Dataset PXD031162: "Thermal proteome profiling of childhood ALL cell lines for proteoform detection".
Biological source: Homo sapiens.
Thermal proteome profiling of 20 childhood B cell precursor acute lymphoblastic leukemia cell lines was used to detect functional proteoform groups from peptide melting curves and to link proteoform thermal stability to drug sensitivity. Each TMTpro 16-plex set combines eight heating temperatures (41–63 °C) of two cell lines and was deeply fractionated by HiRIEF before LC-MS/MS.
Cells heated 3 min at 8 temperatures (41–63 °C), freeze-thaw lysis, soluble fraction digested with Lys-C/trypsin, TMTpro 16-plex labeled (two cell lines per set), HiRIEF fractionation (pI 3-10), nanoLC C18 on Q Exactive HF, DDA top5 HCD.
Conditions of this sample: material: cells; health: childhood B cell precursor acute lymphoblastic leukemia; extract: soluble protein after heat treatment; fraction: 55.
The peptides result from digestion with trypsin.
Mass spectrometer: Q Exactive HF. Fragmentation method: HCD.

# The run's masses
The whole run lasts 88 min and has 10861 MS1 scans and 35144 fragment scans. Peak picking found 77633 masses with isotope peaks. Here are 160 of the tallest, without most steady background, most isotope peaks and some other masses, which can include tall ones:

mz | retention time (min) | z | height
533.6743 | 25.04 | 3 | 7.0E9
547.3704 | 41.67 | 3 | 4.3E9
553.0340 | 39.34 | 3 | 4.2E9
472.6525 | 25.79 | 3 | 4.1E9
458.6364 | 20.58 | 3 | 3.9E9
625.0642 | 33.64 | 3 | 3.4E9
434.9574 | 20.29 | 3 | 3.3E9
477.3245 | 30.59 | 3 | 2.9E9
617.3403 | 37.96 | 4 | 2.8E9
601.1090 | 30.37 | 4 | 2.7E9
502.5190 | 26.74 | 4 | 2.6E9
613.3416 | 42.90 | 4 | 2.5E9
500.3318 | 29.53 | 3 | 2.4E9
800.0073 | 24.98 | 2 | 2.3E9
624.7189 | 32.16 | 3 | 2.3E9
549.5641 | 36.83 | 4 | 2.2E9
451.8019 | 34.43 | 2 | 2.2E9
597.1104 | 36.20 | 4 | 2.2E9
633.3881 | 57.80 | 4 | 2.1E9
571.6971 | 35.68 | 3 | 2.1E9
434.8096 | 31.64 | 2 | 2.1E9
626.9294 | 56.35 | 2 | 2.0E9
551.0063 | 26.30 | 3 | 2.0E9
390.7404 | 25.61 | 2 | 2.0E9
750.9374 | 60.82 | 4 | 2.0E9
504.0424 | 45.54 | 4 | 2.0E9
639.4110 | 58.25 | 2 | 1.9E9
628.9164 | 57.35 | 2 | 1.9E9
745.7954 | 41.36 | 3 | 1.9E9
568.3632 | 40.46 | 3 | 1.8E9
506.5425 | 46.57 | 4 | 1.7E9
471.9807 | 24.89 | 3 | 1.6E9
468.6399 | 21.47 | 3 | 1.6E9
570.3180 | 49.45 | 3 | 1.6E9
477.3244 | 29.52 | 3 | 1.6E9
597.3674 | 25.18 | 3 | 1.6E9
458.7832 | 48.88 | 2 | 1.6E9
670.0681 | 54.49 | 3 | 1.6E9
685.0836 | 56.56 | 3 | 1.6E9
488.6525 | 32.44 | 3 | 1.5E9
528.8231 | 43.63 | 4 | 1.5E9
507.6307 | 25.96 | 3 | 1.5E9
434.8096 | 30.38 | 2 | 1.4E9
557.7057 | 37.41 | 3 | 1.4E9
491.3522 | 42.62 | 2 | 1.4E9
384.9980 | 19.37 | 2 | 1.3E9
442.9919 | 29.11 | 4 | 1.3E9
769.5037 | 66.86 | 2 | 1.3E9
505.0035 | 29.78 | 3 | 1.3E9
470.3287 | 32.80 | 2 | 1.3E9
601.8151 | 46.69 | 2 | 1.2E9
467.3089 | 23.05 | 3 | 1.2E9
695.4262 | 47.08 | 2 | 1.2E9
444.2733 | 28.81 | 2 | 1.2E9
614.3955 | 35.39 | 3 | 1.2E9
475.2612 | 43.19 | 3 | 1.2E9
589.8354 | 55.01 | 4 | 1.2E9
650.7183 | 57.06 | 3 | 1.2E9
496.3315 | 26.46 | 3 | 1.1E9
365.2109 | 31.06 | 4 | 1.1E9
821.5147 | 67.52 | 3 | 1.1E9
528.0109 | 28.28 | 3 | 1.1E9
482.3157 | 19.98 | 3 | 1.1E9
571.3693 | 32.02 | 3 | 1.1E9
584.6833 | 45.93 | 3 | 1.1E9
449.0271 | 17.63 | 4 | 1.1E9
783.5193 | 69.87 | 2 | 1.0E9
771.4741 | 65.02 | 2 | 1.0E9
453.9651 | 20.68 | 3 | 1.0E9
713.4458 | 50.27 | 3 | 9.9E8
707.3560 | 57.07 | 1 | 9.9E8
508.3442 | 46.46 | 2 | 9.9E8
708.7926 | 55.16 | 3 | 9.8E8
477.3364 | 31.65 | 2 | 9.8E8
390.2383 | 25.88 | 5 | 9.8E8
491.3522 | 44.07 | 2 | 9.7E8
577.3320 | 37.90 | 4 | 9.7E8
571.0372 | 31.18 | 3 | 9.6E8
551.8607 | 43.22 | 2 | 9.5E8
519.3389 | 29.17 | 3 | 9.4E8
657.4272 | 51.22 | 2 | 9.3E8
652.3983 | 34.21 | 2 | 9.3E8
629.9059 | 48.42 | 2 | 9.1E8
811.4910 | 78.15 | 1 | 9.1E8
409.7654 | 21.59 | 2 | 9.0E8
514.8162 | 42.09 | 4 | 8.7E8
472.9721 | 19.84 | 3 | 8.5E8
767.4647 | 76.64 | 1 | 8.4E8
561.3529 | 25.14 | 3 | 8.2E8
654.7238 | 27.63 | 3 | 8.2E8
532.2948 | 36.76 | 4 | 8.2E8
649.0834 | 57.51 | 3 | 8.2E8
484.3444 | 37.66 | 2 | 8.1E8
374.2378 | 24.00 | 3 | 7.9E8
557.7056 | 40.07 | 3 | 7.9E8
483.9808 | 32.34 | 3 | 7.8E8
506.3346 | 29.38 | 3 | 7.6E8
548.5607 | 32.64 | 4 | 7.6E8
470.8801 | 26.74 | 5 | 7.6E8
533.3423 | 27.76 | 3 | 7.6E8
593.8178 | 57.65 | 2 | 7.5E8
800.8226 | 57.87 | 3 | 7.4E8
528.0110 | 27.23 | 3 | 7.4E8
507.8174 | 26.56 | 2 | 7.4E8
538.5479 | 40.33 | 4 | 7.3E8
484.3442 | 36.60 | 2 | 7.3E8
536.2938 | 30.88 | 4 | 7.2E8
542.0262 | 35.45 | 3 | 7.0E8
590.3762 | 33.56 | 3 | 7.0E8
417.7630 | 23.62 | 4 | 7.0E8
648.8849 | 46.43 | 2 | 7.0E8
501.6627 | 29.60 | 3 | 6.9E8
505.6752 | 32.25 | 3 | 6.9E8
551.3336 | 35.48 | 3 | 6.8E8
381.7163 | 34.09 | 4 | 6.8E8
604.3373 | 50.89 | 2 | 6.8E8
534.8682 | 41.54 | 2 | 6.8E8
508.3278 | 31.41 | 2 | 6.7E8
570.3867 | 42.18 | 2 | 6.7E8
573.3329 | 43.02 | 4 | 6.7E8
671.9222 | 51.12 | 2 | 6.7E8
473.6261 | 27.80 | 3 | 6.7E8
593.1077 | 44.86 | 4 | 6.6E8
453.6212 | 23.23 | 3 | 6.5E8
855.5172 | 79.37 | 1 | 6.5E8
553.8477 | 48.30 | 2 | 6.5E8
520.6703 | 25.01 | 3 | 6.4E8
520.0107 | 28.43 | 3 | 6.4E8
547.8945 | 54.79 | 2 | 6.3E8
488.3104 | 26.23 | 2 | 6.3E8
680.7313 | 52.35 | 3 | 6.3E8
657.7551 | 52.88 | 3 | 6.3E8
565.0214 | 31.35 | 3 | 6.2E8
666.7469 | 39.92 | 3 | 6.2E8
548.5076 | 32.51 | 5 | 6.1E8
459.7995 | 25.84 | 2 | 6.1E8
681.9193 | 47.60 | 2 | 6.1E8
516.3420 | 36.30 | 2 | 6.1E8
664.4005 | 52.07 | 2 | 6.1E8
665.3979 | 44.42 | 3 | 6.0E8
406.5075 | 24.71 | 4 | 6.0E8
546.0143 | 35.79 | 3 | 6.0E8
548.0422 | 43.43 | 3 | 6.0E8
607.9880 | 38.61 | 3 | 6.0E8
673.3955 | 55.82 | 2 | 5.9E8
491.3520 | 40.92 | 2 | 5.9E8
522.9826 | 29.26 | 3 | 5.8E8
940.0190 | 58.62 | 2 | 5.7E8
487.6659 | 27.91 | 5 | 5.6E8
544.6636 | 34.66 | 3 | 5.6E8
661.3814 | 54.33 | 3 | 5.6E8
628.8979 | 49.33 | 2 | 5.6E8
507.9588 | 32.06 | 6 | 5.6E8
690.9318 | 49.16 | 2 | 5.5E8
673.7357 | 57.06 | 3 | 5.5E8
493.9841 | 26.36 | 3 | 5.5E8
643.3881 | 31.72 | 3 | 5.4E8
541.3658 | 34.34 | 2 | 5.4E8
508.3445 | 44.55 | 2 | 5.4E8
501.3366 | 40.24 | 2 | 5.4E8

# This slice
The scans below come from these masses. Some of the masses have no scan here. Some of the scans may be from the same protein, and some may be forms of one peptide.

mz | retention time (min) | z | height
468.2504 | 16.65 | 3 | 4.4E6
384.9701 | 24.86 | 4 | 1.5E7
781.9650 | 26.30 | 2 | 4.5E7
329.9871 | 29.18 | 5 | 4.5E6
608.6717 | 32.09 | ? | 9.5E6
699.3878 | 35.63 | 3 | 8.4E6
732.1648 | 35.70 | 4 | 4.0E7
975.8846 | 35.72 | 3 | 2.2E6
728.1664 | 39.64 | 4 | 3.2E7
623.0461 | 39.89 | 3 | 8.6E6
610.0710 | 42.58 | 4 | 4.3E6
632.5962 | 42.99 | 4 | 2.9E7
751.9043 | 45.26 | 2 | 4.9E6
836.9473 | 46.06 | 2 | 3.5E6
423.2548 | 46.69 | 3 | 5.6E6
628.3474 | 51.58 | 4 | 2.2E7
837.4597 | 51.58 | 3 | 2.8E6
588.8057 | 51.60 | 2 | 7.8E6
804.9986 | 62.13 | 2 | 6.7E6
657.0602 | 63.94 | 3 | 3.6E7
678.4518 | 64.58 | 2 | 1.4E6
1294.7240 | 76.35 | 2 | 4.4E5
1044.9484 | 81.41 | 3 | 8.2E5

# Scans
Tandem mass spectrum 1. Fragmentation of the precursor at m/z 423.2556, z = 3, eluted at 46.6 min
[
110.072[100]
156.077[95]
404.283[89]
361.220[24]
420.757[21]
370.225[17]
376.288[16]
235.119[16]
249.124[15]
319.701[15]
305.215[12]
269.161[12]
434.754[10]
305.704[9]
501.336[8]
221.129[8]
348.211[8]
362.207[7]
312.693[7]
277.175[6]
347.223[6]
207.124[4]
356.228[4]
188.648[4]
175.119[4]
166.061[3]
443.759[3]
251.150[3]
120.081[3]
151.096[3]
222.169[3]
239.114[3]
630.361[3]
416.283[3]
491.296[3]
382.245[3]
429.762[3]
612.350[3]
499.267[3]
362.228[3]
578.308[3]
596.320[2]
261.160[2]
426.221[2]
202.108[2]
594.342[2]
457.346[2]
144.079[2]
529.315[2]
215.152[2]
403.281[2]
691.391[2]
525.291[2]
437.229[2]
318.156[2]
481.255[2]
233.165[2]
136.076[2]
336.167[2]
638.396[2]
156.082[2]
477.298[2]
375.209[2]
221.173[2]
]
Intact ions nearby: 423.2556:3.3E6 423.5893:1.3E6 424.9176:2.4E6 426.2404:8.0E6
Proposed peptide: (tmtpro)-VPHTFLIH
Posterior probability: 99%
Lower-ranked matches: none close
From: Serine/threonine-protein kinase D2 (PRKD2, Q9BZL6)
Annotation: {"110.072": "Imm-H", "120.081": "Imm-F", "156.077": "y1", "207.124": "internal PH-CO", "221.129": "internal TF-CO", "233.165": "internal FL-CO", "235.119": "internal PH", "239.114": "internal HT", "249.124": "internal TF", "251.150": "y2-H2O", "261.160": "internal FL", "269.161": "y2", "305.215": "tag ion", "318.156": "internal PHT-H2O", "319.701": "b3++", "336.167": "internal PHT", "361.220": "b4-H2O++", "362.207": "internal TFL", "370.225": "b4++", "375.209": "y6-H2O++", "376.288": "a1", "382.245": "y3", "404.283": "b1", "434.754": "b5-H2O++", "443.759": "b5++", "491.296": "b6-H2O++", "499.267": "internal HTFL", "501.336": "b2", "529.315": "y4", "596.320": "internal PHTFL", "612.350": "y5-H2O", "630.361": "y5", "638.396": "b3"}

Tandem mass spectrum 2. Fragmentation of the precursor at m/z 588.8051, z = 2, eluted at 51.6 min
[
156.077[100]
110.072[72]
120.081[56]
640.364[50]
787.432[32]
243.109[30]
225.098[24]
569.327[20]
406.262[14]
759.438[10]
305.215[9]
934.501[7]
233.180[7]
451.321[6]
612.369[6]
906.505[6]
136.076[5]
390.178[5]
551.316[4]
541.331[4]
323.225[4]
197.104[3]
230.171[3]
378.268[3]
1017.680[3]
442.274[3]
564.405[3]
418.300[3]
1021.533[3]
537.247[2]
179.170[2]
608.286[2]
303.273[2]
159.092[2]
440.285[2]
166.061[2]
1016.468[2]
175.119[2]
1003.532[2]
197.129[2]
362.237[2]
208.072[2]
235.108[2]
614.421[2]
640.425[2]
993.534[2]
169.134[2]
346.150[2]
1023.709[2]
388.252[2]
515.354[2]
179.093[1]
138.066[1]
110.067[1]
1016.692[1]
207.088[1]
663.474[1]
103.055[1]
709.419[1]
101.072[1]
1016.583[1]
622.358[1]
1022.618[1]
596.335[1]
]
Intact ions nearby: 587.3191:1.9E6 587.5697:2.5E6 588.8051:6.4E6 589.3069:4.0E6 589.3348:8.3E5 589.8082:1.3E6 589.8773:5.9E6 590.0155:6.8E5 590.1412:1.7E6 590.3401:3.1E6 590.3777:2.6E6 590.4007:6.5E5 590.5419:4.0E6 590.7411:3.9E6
Proposed peptide: (tmtpro)-TYAFFSH
Posterior probability: 99%
Lower-ranked matches: none close
From: Alpha-aminoadipic semialdehyde synthase, mitochondrial (AASS, Q9UDR5)
Annotation: {"110.072": "Imm-H", "120.081": "Imm-F", "136.076": "Imm-Y", "138.066": "y1-H2O", "156.077": "y1", "225.098": "y2-H2O", "235.108": "internal YA", "243.109": "y2", "305.215": "tag ion", "378.268": "a1", "390.178": "y3", "406.262": "b1", "537.247": "y4", "541.331": "a2", "551.316": "b2-H2O", "569.327": "b2", "608.286": "y5", "612.369": "a3", "622.358": "b3-H2O", "640.364": "b3", "759.438": "a4", "787.432": "b4", "906.505": "a5", "934.501": "b5", "993.534": "a6", "1003.532": "b6-H2O", "1021.533": "b6"}

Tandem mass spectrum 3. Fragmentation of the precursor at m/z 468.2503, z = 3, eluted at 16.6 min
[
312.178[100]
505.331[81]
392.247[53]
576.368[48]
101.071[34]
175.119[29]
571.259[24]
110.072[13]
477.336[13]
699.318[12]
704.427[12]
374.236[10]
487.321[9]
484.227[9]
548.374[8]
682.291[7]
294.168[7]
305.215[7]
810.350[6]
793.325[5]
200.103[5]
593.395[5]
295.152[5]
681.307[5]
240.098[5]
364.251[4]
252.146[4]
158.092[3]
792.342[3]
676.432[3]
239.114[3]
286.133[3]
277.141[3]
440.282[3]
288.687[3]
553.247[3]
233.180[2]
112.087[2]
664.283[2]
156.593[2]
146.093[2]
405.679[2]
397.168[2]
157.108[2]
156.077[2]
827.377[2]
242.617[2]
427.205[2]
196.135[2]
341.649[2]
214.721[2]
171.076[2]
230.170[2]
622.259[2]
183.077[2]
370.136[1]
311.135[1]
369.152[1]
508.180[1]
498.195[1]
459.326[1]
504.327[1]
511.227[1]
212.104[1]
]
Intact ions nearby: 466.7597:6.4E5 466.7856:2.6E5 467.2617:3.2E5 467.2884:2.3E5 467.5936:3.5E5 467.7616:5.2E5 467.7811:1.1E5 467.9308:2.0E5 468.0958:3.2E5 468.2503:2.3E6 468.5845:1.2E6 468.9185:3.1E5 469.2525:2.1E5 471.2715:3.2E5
Proposed peptide: (tmtpro)-SLAQQSGDHR
Posterior probability: 99%
Lower-ranked matches: none close
From: Nuclear pore complex protein Nup98-Nup96 (NUP98, P52948)
Annotation: {"101.071": "Imm-Q", "110.072": "Imm-H", "112.087": "Imm-R-NH3", "156.593": "y2++", "157.108": "y1-H2O", "158.092": "y1-NH3", "175.119": "y1", "200.103": "internal AQ", "242.617": "y4++", "286.133": "y5++", "294.168": "y2-H2O", "295.152": "y2-NH3", "305.215": "tag ion", "312.178": "y2", "341.649": "y6-NH3++", "364.251": "a1", "392.247": "b1", "405.679": "y7-NH3++", "427.205": "y3", "477.336": "a2", "484.227": "y4", "487.321": "b2-H2O", "505.331": "b2", "548.374": "a3", "553.247": "y5-H2O", "571.259": "y5", "576.368": "b3", "676.432": "a4", "681.307": "y6-H2O", "682.291": "y6-NH3", "699.318": "y6", "704.427": "b4", "810.350": "y7-NH3", "827.377": "y7"}

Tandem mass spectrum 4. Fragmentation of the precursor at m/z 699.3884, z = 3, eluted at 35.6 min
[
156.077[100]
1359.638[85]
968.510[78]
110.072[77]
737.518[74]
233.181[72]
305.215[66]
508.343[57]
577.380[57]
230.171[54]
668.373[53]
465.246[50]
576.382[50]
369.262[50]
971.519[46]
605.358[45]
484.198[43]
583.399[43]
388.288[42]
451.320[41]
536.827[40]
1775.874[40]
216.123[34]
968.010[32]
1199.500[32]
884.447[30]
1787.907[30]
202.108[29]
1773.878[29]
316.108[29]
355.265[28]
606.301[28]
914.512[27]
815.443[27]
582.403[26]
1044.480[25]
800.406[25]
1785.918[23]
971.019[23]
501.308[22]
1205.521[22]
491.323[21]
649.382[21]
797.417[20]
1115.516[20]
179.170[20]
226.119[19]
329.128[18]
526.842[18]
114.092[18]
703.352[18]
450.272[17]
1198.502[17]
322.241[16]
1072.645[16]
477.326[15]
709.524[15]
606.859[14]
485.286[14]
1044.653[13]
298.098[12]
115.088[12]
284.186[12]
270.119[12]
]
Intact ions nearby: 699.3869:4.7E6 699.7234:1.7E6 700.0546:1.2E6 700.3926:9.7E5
Proposed peptide: (tmtpro)-K(tmtpro)PFAC(cam)SEC(cam)GK(tmtpro)
Posterior probability: 99%
Lower-ranked matches: none close
From: Zinc finger protein 460 (ZNF460, Q14592)
Annotation: {"305.215": "tag ion", "369.262": "b1++", "451.320": "y1", "491.323": "b3++", "508.343": "y2", "526.842": "b4++", "606.859": "b5++", "668.373": "y3", "709.524": "a1", "737.518": "b1", "797.417": "y4", "884.447": "y5", "1044.480": "y6", "1115.516": "y7", "1359.638": "y9"}

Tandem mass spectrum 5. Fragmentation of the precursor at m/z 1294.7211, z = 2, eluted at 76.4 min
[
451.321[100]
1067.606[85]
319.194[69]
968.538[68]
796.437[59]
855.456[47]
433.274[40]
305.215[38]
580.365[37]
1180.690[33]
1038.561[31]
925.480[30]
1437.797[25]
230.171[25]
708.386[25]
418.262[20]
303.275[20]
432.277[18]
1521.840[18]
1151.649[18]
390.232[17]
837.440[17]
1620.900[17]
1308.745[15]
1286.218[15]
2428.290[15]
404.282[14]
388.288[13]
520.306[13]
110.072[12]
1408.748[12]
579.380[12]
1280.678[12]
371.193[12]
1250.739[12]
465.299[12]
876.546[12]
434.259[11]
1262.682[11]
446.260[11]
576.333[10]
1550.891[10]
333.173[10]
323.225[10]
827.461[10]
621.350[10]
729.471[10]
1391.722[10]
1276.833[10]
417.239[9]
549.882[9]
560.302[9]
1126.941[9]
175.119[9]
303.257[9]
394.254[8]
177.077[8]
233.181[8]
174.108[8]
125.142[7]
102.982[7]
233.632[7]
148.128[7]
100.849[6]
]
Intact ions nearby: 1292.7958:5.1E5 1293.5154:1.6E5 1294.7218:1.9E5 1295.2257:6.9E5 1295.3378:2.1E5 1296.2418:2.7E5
Proposed peptide: (tmtpro)-QSTSFLVLQEILESEEK(tmtpro)
Posterior probability: 99%
Lower-ranked matches: none close
From: PDZ and LIM domain protein 1 (PDLIM1, O00151)
Annotation: {"305.215": "tag ion", "371.193": "internal LQE", "433.274": "b1", "451.321": "y1", "520.306": "b2", "580.365": "y2", "621.350": "b3", "708.386": "b4", "796.437": "y4", "827.461": "a5", "837.440": "b5-H2O", "855.456": "b5", "925.480": "y5", "968.538": "b6", "1038.561": "y6", "1067.606": "b7", "1151.649": "y7", "1180.690": "b8", "1262.682": "y8-H2O", "1280.678": "y8", "1286.218": "parent-NH3++", "1308.745": "b9", "1391.722": "y9-NH3", "1408.748": "y9", "1437.797": "b10", "1521.840": "y10", "1550.891": "b11", "1620.900": "y11"}

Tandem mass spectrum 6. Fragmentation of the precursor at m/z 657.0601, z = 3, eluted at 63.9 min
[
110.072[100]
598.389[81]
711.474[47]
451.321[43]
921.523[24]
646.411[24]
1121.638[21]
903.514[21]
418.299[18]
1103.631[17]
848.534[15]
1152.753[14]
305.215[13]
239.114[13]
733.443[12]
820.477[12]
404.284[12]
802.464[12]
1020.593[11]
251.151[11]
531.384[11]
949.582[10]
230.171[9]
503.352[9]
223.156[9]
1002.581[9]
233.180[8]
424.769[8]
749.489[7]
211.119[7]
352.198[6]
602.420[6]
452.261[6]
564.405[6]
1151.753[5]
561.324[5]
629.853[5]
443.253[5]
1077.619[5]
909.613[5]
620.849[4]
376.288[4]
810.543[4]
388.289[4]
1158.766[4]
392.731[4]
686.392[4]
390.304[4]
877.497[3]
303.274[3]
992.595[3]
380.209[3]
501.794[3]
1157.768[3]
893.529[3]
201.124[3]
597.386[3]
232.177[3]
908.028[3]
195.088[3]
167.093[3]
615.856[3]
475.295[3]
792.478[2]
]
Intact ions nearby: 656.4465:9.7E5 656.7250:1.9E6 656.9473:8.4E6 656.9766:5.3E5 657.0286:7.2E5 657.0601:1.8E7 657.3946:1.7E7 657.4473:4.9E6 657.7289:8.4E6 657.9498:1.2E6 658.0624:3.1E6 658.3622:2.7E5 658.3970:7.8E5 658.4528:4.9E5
Proposed peptide: (tmtpro)-LLDSSTVTHLFK(tmtpro)
Posterior probability: 99%
Lower-ranked matches: none close
From: Proteasome subunit alpha type-6 (PSMA6, P60900)
Annotation: {"110.072": "Imm-H", "201.124": "internal TV", "211.119": "internal TH-CO", "223.156": "internal HL-CO", "239.114": "internal TH", "251.151": "internal HL", "305.215": "tag ion", "352.198": "internal THL", "390.304": "a1", "418.299": "b1", "424.769": "y4++", "451.321": "y1", "475.295": "y5++", "531.384": "b2", "598.389": "y2", "620.849": "b9-H2O++", "629.853": "b9++", "646.411": "b3", "686.392": "b10++", "711.474": "y3", "733.443": "b4", "792.478": "a5", "802.464": "b5-H2O", "820.477": "b5", "848.534": "y4", "893.529": "a6", "903.514": "b6-H2O", "921.523": "b6", "949.582": "y5", "992.595": "a7", "1002.581": "b7-H2O", "1020.593": "b7", "1103.631": "b8-H2O", "1121.638": "b8"}

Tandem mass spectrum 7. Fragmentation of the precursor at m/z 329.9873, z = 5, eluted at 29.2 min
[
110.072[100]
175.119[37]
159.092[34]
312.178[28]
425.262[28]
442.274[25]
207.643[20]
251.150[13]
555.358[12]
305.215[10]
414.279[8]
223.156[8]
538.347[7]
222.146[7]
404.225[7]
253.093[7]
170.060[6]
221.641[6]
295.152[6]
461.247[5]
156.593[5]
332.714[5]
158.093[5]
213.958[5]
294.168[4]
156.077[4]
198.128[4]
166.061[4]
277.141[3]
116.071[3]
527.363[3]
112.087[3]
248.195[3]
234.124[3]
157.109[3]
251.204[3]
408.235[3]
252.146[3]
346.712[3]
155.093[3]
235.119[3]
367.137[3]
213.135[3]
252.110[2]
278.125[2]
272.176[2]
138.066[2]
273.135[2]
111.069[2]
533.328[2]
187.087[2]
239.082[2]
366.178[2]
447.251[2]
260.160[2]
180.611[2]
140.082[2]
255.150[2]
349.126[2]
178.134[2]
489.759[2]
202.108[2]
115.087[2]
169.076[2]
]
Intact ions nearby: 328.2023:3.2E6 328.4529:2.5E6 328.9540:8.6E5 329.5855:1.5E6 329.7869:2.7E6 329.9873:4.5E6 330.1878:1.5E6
Proposed peptide: (tmtpro)-HLHDNWILHR as its M+1 isotope
Posterior probability: 99%
Lower-ranked matches: none close
From: Cyclin-dependent kinase 11A (CDK11A, Q9UQ88) (or a close relative)
Annotation: {"110.072": "Imm-H", "112.087": "Imm-R-NH3", "156.593": "y2++", "157.109": "y1-H2O", "158.093": "y1-NH3", "159.092": "Imm-W", "175.119": "y1", "213.135": "y3++", "221.641": "b1++", "223.156": "internal LH-CO", "251.150": "internal LH", "253.093": "internal HD", "294.168": "y2-H2O", "295.152": "y2-NH3", "305.215": "tag ion", "312.178": "y2", "346.712": "b3++", "366.178": "internal LHD", "367.137": "internal HDN", "404.225": "b4++", "408.235": "y3-NH3", "414.279": "a1", "425.262": "y3", "442.274": "b1", "461.247": "b5++", "527.363": "a2", "538.347": "y4", "555.358": "b2"}

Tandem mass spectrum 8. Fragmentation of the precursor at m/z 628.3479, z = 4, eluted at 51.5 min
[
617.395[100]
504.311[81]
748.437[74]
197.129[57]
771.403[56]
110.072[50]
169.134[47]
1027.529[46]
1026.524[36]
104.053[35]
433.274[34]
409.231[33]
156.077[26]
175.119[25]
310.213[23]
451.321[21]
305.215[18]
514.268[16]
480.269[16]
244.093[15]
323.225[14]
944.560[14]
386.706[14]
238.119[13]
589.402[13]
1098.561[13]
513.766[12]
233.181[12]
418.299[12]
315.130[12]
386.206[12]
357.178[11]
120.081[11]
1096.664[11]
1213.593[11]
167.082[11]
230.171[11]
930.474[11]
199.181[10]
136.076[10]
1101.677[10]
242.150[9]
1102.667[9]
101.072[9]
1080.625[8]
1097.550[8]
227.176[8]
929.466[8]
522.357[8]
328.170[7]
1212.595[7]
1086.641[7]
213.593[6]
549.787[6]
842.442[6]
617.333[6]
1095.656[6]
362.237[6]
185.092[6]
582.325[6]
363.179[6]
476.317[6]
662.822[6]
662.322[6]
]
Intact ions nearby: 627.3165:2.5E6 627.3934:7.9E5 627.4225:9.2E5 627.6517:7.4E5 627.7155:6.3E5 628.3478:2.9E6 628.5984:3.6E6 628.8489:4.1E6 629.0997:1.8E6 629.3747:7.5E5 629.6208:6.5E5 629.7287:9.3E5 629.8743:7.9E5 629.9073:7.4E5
Proposed peptide: (tmtpro)-QALMPVILQDAPSAPGHAPHR
Posterior probability: 99%
Lower-ranked matches: none close
From: Serine/threonine-protein kinase D2 (PRKD2, Q9BZL6)
Annotation: {"101.072": "Imm-Q", "104.053": "Imm-M", "110.072": "Imm-H", "167.082": "internal PS-H2O", "169.134": "internal PV-CO", "175.119": "y1", "185.092": "internal PS", "197.129": "internal PV", "199.181": "internal IL-CO", "227.176": "internal IL", "242.150": "internal LQ", "244.093": "internal QD", "305.215": "tag ion", "310.213": "internal PVI", "315.130": "internal QDA", "328.170": "internal MPV", "357.178": "internal LQD", "363.179": "internal APGH", "386.206": "y7++", "409.231": "y3", "433.274": "b1", "476.317": "a2", "480.269": "y4", "504.311": "b2", "513.766": "y10++", "589.402": "a3", "617.333": "y5", "617.395": "b3", "748.437": "b4", "771.403": "y7", "842.442": "y8", "929.466": "y9", "944.560": "b6", "1026.524": "y10", "1027.529": "y10 M+1", "1212.595": "y12"}

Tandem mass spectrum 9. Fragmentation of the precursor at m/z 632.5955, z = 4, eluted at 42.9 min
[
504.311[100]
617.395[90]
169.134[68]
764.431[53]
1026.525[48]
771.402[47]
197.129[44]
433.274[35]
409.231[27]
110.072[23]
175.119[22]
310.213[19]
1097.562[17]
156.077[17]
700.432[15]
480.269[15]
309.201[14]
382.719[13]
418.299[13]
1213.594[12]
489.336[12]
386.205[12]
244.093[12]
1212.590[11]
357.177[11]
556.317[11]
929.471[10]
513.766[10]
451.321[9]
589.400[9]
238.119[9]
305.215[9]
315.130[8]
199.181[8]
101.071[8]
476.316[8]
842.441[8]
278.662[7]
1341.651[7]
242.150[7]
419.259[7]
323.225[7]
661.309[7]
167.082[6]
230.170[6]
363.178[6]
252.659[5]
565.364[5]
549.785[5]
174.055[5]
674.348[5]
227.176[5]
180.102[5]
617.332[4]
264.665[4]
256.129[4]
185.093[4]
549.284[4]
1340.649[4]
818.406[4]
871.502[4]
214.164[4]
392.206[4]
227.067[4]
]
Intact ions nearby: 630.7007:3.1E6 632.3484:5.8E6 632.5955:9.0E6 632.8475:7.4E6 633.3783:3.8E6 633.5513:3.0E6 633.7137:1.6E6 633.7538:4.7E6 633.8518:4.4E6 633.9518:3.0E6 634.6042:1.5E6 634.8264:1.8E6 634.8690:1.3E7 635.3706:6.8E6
Proposed peptide: (tmtpro)-QALM(ox)PVILQDAPSAPGHAPHR as its M+1 isotope
Posterior probability: 98%
Lower-ranked matches: none close
From: Serine/threonine-protein kinase D2 (PRKD2, Q9BZL6)
Annotation: {"101.071": "Imm-Q", "110.072": "Imm-H", "167.082": "internal PS-H2O", "169.134": "internal PV-CO", "175.119": "y1", "185.093": "internal PS", "197.129": "internal PV", "199.181": "internal IL-CO", "227.176": "internal IL", "238.119": "internal APS-H2O", "242.150": "internal LQ", "244.093": "internal QD", "256.129": "internal APS", "305.215": "tag ion", "310.213": "internal PVI", "315.130": "internal QDA", "357.177": "internal LQD", "363.178": "internal APGH", "386.205": "y7++", "392.206": "y3-NH3", "409.231": "y3", "433.274": "b1", "476.316": "a2", "480.269": "y4", "504.311": "b2", "513.766": "y10++", "549.284": "y11++", "549.785": "y11++ M+1", "589.400": "a3", "617.332": "y5", "617.395": "b3", "674.348": "y6", "700.432": "b4-CH4SO", "764.431": "b4", "771.402": "y7", "842.441": "y8", "929.471": "y9", "1026.525": "y10", "1097.562": "y11", "1212.590": "y12", "1213.594": "y12 M+1", "1340.649": "y13", "1341.651": "y13 M+1"}

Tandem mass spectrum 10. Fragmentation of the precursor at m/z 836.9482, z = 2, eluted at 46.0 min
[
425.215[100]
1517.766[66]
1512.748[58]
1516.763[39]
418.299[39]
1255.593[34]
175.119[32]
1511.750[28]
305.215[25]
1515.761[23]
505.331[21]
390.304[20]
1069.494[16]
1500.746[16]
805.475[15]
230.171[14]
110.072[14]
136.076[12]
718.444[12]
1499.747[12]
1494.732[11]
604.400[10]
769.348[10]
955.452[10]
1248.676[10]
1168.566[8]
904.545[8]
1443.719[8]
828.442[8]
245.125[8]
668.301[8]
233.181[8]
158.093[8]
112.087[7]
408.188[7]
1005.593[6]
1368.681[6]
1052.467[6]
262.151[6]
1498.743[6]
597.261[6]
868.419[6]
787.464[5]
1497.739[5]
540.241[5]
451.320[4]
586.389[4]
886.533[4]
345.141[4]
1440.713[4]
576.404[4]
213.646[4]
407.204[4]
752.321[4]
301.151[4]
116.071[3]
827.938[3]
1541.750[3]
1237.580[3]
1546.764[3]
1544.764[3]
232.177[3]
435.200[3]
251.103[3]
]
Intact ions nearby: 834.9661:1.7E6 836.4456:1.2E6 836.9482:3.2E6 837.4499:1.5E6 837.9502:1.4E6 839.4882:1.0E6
Proposed peptide: (tmtpro)-LSVNSVTAGDYSR
Posterior probability: 99%
Lower-ranked matches: none close
From: Translin (TSN, Q15631)
Annotation: {"112.087": "Imm-R-NH3", "136.076": "Imm-Y", "158.093": "y1-NH3", "175.119": "y1", "245.125": "y2-NH3", "251.103": "internal YS", "262.151": "y2", "301.151": "internal SVN", "305.215": "tag ion", "345.141": "internal TAGD", "390.304": "a1", "407.204": "y3-H2O", "408.188": "y3-NH3", "418.299": "b1", "425.215": "y3", "505.331": "b2", "540.241": "y4", "576.404": "a3", "586.389": "b3-H2O", "597.261": "y5", "604.400": "b3", "668.301": "y6", "718.444": "b4", "752.321": "y7-NH3", "769.348": "y7", "787.464": "b5-H2O", "805.475": "b5", "827.938": "parent-H2O++", "868.419": "y8", "886.533": "b6-H2O", "904.545": "b6", "955.452": "y9", "1005.593": "b7", "1052.467": "y10-NH3", "1069.494": "y10", "1168.566": "y11", "1237.580": "y12-H2O", "1248.676": "b10", "1255.593": "y12"}

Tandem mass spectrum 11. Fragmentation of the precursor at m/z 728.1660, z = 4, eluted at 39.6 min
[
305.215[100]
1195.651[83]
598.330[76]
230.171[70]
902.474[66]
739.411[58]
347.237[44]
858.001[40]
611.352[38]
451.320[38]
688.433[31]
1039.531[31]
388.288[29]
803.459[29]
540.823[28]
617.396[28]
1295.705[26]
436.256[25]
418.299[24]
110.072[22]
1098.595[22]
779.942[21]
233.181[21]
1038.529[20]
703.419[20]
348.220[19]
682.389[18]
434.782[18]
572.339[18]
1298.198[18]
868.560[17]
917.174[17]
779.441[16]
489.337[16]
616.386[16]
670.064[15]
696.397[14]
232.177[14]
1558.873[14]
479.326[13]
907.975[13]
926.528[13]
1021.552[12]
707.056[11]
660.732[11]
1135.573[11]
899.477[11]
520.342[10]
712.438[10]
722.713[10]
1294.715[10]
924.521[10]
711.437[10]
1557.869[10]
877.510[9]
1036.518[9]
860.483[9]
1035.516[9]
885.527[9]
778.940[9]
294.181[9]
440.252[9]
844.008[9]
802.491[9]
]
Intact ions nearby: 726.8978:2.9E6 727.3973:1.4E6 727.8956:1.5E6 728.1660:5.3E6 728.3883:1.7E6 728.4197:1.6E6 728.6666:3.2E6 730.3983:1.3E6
Proposed peptide: (tmtpro)-MK(tmtpro)PDDSK(tmtpro)PPVYGAC(cam)K(tmtpro)
Posterior probability: 99%
Lower-ranked matches: none close
From: Fumarylacetoacetase (FAH, P16930)
Annotation: {"294.181": "internal PPV", "305.215": "tag ion", "434.782": "b2++", "436.256": "b1", "451.320": "y1", "540.823": "b4++", "572.339": "b7+++", "611.352": "y2", "617.396": "internal SK(tmtpro)P", "670.064": "b10+++", "682.389": "y3", "739.411": "y4", "858.001": "b7++", "868.560": "b2", "902.474": "y5", "1021.552": "y13++", "1098.595": "y7"}

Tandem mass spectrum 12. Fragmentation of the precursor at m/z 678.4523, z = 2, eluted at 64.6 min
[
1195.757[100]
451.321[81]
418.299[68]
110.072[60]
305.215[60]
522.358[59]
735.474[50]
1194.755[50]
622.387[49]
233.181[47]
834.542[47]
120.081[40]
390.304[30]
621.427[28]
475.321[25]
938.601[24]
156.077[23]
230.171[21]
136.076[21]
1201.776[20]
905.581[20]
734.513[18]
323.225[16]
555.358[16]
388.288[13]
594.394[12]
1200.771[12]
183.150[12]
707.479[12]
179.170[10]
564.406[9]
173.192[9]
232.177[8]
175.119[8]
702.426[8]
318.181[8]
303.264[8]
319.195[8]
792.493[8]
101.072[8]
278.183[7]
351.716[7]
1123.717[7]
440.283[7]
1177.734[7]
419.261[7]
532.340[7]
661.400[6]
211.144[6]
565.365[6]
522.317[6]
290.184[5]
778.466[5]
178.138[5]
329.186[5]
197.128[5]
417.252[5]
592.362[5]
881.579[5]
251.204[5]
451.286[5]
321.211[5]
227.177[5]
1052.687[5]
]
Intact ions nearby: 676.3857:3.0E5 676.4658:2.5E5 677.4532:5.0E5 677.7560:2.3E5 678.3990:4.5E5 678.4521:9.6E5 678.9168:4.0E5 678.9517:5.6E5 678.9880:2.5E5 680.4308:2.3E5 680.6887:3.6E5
Proposed peptide: (tmtpro)-LGFLVAK(tmtpro)
Posterior probability: 99%
Lower-ranked matches: none close
From: Alpha-aminoadipic semialdehyde synthase, mitochondrial (AASS, Q9UDR5) (or a close relative)
Annotation: {"120.081": "Imm-F", "305.215": "tag ion", "318.181": "internal GFL", "390.304": "a1", "417.252": "internal GFLV", "418.299": "b1", "451.321": "y1", "475.321": "b2", "522.358": "y2", "594.394": "a3", "621.427": "y3", "622.387": "b3", "707.479": "a4", "734.513": "y4", "735.474": "b4", "834.542": "b5", "881.579": "y5", "905.581": "b6", "938.601": "y6"}

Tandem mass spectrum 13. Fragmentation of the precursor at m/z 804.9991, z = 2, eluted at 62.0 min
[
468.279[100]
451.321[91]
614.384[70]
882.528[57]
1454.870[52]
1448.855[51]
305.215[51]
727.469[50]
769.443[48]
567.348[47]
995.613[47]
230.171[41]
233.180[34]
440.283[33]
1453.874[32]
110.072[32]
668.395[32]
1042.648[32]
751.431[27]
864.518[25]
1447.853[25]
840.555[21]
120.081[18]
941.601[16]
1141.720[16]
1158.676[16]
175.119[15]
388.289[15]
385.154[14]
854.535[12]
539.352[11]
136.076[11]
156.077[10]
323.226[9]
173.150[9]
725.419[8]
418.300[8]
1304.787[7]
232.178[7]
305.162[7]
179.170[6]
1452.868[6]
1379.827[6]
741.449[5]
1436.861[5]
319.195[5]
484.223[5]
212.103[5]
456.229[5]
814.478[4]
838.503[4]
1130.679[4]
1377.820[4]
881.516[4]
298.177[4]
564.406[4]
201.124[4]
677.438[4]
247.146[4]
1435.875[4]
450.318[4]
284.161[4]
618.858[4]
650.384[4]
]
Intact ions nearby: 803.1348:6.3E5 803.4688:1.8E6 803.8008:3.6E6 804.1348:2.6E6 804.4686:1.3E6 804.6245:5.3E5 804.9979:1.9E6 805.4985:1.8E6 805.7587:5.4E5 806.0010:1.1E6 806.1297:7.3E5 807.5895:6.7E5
Proposed peptide: (tmtpro)-YVTTLLYK(tmtpro)
Posterior probability: 90%
Lower-ranked matches: none close
Annotation: {"136.076": "Imm-Y", "201.124": "internal VT", "305.215": "tag ion", "440.283": "a1", "451.321": "y1", "468.279": "b1", "539.352": "a2", "567.348": "b2", "614.384": "y2", "650.384": "b3-H2O", "668.395": "b3", "727.469": "y3", "741.449": "a4", "751.431": "b4-H2O", "769.443": "b4", "840.555": "y4", "854.535": "a5", "864.518": "b5-H2O", "882.528": "b5", "941.601": "y5", "995.613": "b6", "1042.648": "y6", "1130.679": "a7", "1141.720": "y7", "1158.676": "b7"}

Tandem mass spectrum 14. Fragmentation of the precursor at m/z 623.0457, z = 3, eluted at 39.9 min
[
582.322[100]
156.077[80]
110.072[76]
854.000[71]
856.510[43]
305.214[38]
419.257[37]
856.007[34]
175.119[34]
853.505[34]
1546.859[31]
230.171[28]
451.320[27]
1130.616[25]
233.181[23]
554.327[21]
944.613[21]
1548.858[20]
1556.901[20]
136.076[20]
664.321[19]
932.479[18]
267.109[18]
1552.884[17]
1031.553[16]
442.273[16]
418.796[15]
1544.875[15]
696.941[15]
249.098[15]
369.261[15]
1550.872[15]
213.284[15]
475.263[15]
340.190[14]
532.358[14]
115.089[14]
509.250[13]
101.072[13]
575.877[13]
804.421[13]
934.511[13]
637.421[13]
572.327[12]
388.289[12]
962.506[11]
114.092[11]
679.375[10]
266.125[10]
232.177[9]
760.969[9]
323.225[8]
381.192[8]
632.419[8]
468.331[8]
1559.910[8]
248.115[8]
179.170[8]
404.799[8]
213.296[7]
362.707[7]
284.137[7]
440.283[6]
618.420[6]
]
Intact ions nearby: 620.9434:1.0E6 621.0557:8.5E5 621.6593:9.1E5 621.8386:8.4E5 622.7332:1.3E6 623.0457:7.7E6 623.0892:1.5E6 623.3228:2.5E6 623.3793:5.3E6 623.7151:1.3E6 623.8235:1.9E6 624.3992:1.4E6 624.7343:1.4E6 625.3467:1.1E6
Proposed peptide: (tmtpro)-K(tmtpro)VVQSLEQTAR
Posterior probability: 99%
Lower-ranked matches: none close
From: Translin (TSN, Q15631)
Annotation: {"101.072": "Imm-Q", "175.119": "y1", "305.214": "tag ion", "369.261": "b1++", "418.796": "b2++", "468.331": "b3++", "475.263": "y4", "532.358": "b4++", "575.877": "b5++", "632.419": "b6++", "696.941": "b7++", "760.969": "b8++", "804.421": "y7", "932.479": "y8", "1031.553": "y9", "1130.616": "y10"}

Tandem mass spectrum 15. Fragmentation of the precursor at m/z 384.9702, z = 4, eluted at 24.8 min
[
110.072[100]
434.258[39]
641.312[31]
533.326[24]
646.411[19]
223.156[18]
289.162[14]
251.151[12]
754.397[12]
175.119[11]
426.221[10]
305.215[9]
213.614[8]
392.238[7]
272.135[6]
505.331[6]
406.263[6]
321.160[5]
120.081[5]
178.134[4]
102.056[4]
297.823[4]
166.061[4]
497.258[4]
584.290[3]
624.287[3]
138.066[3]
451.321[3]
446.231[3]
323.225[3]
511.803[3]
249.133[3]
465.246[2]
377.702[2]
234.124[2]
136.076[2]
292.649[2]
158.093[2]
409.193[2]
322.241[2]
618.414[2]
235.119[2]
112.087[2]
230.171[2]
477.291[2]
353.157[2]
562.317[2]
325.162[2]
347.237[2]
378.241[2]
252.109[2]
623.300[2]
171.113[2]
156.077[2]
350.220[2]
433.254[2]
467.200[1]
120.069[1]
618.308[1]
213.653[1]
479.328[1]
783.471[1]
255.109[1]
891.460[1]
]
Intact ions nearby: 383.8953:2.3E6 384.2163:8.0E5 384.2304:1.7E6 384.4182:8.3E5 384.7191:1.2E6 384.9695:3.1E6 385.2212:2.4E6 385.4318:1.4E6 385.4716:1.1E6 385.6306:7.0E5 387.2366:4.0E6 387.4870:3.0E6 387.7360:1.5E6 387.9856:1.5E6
Proposed peptide: (tmtpro)-EVLHIGSAHNR
Posterior probability: 99%
Lower-ranked matches: none close
From: PDZ and LIM domain protein 1 (PDLIM1, O00151)
Annotation: {"102.056": "Imm-E", "110.072": "Imm-H", "112.087": "Imm-R-NH3", "158.093": "y1-NH3", "171.113": "internal IG", "175.119": "y1", "213.614": "y3++", "223.156": "internal LH-CO", "249.133": "y4++", "251.151": "internal LH", "252.109": "internal HN", "272.135": "y2-NH3", "289.162": "y2", "292.649": "y5++", "297.823": "y8+++", "305.215": "tag ion", "321.160": "y6++", "350.220": "internal VLH", "353.157": "internal GSAH", "377.702": "y7++", "392.238": "b4++", "406.263": "a1", "409.193": "y3-NH3", "426.221": "y3", "434.258": "b1", "446.231": "y8++", "477.291": "b6++", "497.258": "y4", "505.331": "a2", "511.803": "b7-H2O++", "533.326": "b2", "584.290": "y5", "618.414": "a3", "623.300": "y6-H2O", "624.287": "y6-NH3", "641.312": "y6", "646.411": "b3", "754.397": "y7", "783.471": "b4", "891.460": "y8"}

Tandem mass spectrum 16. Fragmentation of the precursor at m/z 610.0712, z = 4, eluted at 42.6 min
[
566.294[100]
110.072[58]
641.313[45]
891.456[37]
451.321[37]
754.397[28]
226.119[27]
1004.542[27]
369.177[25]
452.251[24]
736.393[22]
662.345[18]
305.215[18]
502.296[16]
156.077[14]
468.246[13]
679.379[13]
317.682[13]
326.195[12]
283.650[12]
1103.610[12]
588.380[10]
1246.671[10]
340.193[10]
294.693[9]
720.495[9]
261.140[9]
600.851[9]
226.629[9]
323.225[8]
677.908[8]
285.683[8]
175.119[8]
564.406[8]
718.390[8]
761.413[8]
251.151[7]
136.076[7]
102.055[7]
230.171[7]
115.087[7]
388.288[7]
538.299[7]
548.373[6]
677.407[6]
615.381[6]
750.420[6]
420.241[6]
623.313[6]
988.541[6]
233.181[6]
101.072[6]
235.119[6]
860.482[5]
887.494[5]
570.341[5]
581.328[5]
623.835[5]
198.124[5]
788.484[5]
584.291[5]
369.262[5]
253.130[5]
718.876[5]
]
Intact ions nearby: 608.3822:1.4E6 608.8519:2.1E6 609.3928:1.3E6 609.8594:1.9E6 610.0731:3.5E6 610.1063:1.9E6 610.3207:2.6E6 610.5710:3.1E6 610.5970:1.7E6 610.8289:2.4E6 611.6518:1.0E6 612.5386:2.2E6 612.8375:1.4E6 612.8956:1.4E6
Relative to scan 15, this peptide measures about 900.40 Da heavier. Recurring here: that scan's y1, y5, y6, y7 and y8.
Proposed peptide: (tmtpro)-M(ox)NLASEPQE(me)VLHIGSAHNR
Posterior probability: 90%
Lower-ranked matches: none close
From: PDZ and LIM domain protein 1 (PDLIM1, O00151)
Annotation: {"101.072": "Imm-Q", "102.055": "Imm-E", "110.072": "Imm-H", "175.119": "y1", "198.124": "internal PQ-CO", "226.119": "internal PQ", "251.151": "internal LH", "305.215": "tag ion", "369.177": "internal PQE(me)", "452.251": "b1", "468.246": "internal PQE(me)V", "502.296": "b2-CH4SO", "538.299": "a2", "566.294": "b2", "581.328": "internal PQE(me)VL", "584.291": "y5", "615.381": "b3-CH4SO", "623.835": "y11++", "641.313": "y6", "679.379": "b3", "718.390": "internal PQE(me)VLH", "736.393": "y13++", "750.420": "b4", "754.397": "y7", "891.456": "y8", "1004.542": "y9", "1103.610": "y10", "1246.671": "y11"}

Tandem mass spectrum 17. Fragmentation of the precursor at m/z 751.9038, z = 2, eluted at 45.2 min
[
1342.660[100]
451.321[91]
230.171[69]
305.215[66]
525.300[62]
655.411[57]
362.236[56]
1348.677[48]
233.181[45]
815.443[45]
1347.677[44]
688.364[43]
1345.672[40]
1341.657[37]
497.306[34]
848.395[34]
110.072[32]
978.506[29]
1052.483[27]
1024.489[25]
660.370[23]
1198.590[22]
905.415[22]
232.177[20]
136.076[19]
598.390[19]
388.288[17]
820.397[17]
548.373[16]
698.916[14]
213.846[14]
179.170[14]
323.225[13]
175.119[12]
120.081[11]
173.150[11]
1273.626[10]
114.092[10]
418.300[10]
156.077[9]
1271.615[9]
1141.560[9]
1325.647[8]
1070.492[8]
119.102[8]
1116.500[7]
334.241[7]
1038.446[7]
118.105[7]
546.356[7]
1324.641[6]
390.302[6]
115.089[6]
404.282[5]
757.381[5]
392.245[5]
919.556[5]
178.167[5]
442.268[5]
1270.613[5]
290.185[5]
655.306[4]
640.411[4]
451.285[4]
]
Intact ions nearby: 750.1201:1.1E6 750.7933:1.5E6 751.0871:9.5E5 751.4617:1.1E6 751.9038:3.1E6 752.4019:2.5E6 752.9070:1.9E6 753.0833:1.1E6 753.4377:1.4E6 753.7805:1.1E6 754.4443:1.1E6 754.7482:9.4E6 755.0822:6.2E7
Proposed peptide: (tmtpro)-GYYC(cam)GFK(tmtpro)
Posterior probability: 99%
Lower-ranked matches: none close
From: Proteasome subunit alpha type-6 (PSMA6, P60900)
Annotation: {"120.081": "Imm-F", "136.076": "Imm-Y", "305.215": "tag ion", "334.241": "a1", "362.236": "b1", "451.321": "y1", "497.306": "a2", "525.300": "b2", "598.390": "y2", "655.411": "y3", "660.370": "a3", "688.364": "b3", "815.443": "y4", "820.397": "a4", "848.395": "b4", "905.415": "b5", "978.506": "y5", "1024.489": "a6", "1052.483": "b6", "1141.560": "y6"}

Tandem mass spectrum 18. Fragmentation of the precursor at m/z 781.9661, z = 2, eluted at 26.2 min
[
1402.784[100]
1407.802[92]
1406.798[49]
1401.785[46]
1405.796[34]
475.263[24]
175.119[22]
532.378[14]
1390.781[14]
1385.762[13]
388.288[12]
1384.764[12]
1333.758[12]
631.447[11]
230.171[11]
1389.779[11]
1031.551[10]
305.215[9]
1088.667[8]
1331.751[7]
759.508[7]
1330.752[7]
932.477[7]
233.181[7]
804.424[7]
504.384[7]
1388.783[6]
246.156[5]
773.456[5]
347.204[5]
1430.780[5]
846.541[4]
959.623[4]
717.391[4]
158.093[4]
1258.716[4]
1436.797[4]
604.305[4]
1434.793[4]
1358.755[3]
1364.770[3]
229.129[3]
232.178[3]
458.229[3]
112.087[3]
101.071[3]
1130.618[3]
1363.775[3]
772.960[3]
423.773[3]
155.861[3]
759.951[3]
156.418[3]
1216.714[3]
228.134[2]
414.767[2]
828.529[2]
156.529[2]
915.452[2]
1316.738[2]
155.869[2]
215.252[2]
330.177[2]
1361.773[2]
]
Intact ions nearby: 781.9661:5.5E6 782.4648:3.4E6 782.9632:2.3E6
Compared with scan 14, the neutral mass is about 304.20 Da lighter. Shared peaks include scan 14's y1, y4, y7, y8, y9 and y10. Moved by the same mass, divided by the ion's charge: that scan's b5++ to 423.773.
Proposed peptide: (tmtpro)-KVVQSLEQTAR
Posterior probability: 60%
Lower-ranked matches: K(tmtpro)VVQSLEQTAR (40%)
Positional isomers that this scan does not fully resolve.
From: Translin (TSN, Q15631)
Annotation, assuming the first: {"101.071": "Imm-Q", "112.087": "Imm-R-NH3", "158.093": "y1-NH3", "175.119": "y1", "229.129": "y2-NH3", "246.156": "y2", "305.215": "tag ion", "330.177": "y3-NH3", "347.204": "y3", "414.767": "b5-H2O++", "423.773": "b5++", "475.263": "y4", "504.384": "a2", "532.378": "b2", "604.305": "y5", "631.447": "b3", "717.391": "y6", "759.508": "b4", "772.960": "parent-H2O++", "773.456": "parent-NH3++", "804.424": "y7", "828.529": "b5-H2O", "846.541": "b5", "915.452": "y8-NH3", "932.477": "y8", "959.623": "b6", "1031.551": "y9", "1088.667": "b7", "1130.618": "y10", "1216.714": "b8"}

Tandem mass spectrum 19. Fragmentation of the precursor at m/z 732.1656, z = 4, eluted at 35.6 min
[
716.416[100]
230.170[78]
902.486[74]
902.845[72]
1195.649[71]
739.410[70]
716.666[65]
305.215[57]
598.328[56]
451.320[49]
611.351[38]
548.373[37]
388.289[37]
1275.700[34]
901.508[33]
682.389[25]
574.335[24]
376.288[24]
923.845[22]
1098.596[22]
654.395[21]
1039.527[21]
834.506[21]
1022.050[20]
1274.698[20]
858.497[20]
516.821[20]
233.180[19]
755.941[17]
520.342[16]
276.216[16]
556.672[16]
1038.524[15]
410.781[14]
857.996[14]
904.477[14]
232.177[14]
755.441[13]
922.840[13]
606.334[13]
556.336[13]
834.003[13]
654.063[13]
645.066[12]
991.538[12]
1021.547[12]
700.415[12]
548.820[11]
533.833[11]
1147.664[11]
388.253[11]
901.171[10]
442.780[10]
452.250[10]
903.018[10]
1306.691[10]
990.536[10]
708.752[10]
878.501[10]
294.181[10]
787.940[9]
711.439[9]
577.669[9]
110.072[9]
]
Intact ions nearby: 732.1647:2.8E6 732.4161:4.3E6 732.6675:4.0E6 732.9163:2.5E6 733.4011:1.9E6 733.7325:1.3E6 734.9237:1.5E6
Compared with scan 11, this peptide measures about 16.00 Da heavier. Recurring here: that scan's y1, y2, y3, y4, y7 and y13++. Shifted by that mass, divided by the ion's charge: scan 11's b1 to 452.250, b2++ to 442.780, b4++ to 548.820, b7+++ to 577.669.
Proposed peptide: (tmtpro)-M(ox)K(tmtpro)PDDSK(tmtpro)PPVYGAC(cam)K(tmtpro)
Posterior probability: 99%
Lower-ranked matches: none close
From: Fumarylacetoacetase (FAH, P16930)
Annotation: {"294.181": "internal PPV", "305.215": "tag ion", "442.780": "b2++", "451.320": "y1", "452.250": "b1", "548.820": "b4++", "577.669": "b7+++", "598.328": "y8++", "606.334": "b5++", "611.351": "y2", "682.389": "y3", "739.410": "y4", "857.996": "y10++", "858.497": "y10++ M+1", "1021.547": "y13++", "1022.050": "y13++ M+1", "1098.596": "y7", "1147.664": "b5-CH4SO", "1195.649": "y8"}

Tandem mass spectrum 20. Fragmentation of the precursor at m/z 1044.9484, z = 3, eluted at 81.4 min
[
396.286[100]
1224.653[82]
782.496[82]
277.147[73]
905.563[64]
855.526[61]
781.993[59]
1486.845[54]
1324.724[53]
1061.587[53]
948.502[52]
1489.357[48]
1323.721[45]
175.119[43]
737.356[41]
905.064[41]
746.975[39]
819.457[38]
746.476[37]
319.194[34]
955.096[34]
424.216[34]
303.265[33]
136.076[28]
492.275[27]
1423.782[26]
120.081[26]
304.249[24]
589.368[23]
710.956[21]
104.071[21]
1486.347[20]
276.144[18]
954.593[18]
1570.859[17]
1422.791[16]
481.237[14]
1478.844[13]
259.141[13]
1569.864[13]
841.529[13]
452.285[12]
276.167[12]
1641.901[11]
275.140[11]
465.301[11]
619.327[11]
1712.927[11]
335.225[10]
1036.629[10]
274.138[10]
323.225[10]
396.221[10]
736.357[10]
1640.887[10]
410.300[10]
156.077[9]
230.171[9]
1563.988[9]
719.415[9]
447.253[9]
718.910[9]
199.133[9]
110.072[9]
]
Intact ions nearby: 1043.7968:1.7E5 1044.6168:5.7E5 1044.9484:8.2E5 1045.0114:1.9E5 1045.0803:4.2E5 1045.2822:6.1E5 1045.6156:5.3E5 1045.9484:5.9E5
Proposed peptide: (tmtpro)-FVLQRLVFLAAFVVYLETETLVTR as its M+1 isotope
Posterior probability: 99%
Lower-ranked matches: none close
From: Translin (TSN, Q15631)
Annotation: {"120.081": "Imm-F", "136.076": "Imm-Y", "175.119": "y1", "259.141": "y2-NH3", "276.167": "y2", "452.285": "b1", "589.368": "y5", "710.956": "b9++", "746.476": "b10++", "746.975": "b10++ M+1", "781.993": "b11++", "782.496": "b11++ M+1", "819.457": "y7", "855.526": "b12++", "905.064": "b13++", "905.563": "b13++ M+1", "948.502": "y8", "954.593": "b14++", "955.096": "b14++ M+1", "1061.587": "y9", "1224.653": "y10", "1323.721": "y11", "1324.724": "y11 M+1", "1422.791": "y12", "1423.782": "y12 M+1", "1569.864": "y13", "1570.859": "y13 M+1", "1640.887": "y14", "1641.901": "y14 M+1"}

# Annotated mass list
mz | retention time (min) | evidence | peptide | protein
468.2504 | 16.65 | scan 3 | (tmtpro)-SLAQQSGDHR | NUP98
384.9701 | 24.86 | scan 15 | (tmtpro)-EVLHIGSAHNR | PDLIM1
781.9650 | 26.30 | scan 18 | (tmtpro)-KVVQSLEQTAR (site uncertain) | TSN
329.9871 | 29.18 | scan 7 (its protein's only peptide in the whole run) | (tmtpro)-HLHDNWILHR as its M+1 isotope | CDK11A (or a close relative) (rests on one peptide)
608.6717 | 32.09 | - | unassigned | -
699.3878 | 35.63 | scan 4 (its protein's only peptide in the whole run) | (tmtpro)-K(tmtpro)PFAC(cam)SEC(cam)GK(tmtpro) | ZNF460 (rests on one peptide)
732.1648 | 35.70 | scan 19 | (tmtpro)-M(ox)K(tmtpro)PDDSK(tmtpro)PPVYGAC(cam)K(tmtpro) | FAH
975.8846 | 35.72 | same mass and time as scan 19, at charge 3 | (tmtpro)-M(ox)K(tmtpro)PDDSK(tmtpro)PPVYGAC(cam)K(tmtpro) | FAH
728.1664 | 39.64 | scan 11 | (tmtpro)-MK(tmtpro)PDDSK(tmtpro)PPVYGAC(cam)K(tmtpro) | FAH
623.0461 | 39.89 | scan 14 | (tmtpro)-K(tmtpro)VVQSLEQTAR | TSN
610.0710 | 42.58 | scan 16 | (tmtpro)-M(ox)NLASEPQE(me)VLHIGSAHNR | PDLIM1
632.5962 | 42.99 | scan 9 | (tmtpro)-QALM(ox)PVILQDAPSAPGHAPHR as its M+1 isotope | PRKD2
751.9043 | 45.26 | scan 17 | (tmtpro)-GYYC(cam)GFK(tmtpro) | PSMA6
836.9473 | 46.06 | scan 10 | (tmtpro)-LSVNSVTAGDYSR | TSN
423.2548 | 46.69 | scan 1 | (tmtpro)-VPHTFLIH | PRKD2
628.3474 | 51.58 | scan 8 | (tmtpro)-QALMPVILQDAPSAPGHAPHR | PRKD2
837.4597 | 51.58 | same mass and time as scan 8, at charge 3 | (tmtpro)-QALMPVILQDAPSAPGHAPHR | PRKD2
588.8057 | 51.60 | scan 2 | (tmtpro)-TYAFFSH | AASS
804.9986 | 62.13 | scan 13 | (tmtpro)-YVTTLLYK(tmtpro) | -
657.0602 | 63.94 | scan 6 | (tmtpro)-LLDSSTVTHLFK(tmtpro) | PSMA6
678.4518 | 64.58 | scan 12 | (tmtpro)-LGFLVAK(tmtpro) | AASS (or a close relative)
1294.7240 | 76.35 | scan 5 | (tmtpro)-QSTSFLVLQEILESEEK(tmtpro) | PDLIM1
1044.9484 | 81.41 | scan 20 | (tmtpro)-FVLQRLVFLAAFVVYLETETLVTR as its M+1 isotope | TSN

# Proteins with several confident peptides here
- Scans 1, 8 and 9: 2 peptides of Serine/threonine-protein kinase D2 (PRKD2, Q9BZL6). These scans cover residues 263-270 and 506-526 of its 878 residues.
- Scans 2 and 12: 2 peptides of Alpha-aminoadipic semialdehyde synthase, mitochondrial (AASS, Q9UDR5). These scans cover residues 105-111 and 540-546 of its 926 residues. 1 of the peptides could also come from a close relative.
- Scans 5, 15 and 16: 3 peptides of PDZ and LIM domain protein 1 (PDLIM1, O00151). These scans cover residues 104-122 and 212-228 of its 329 residues.
- Scans 6 and 17: 2 peptides of Proteasome subunit alpha type-6 (PSMA6, P60900). These scans cover residues 60-71 and 158-164 of its 246 residues.
- Scans 10, 14, 18 and 20: 3 peptides of Translin (TSN, Q15631). These scans cover residues 26-36, 93-116 and 154-166 of its 228 residues.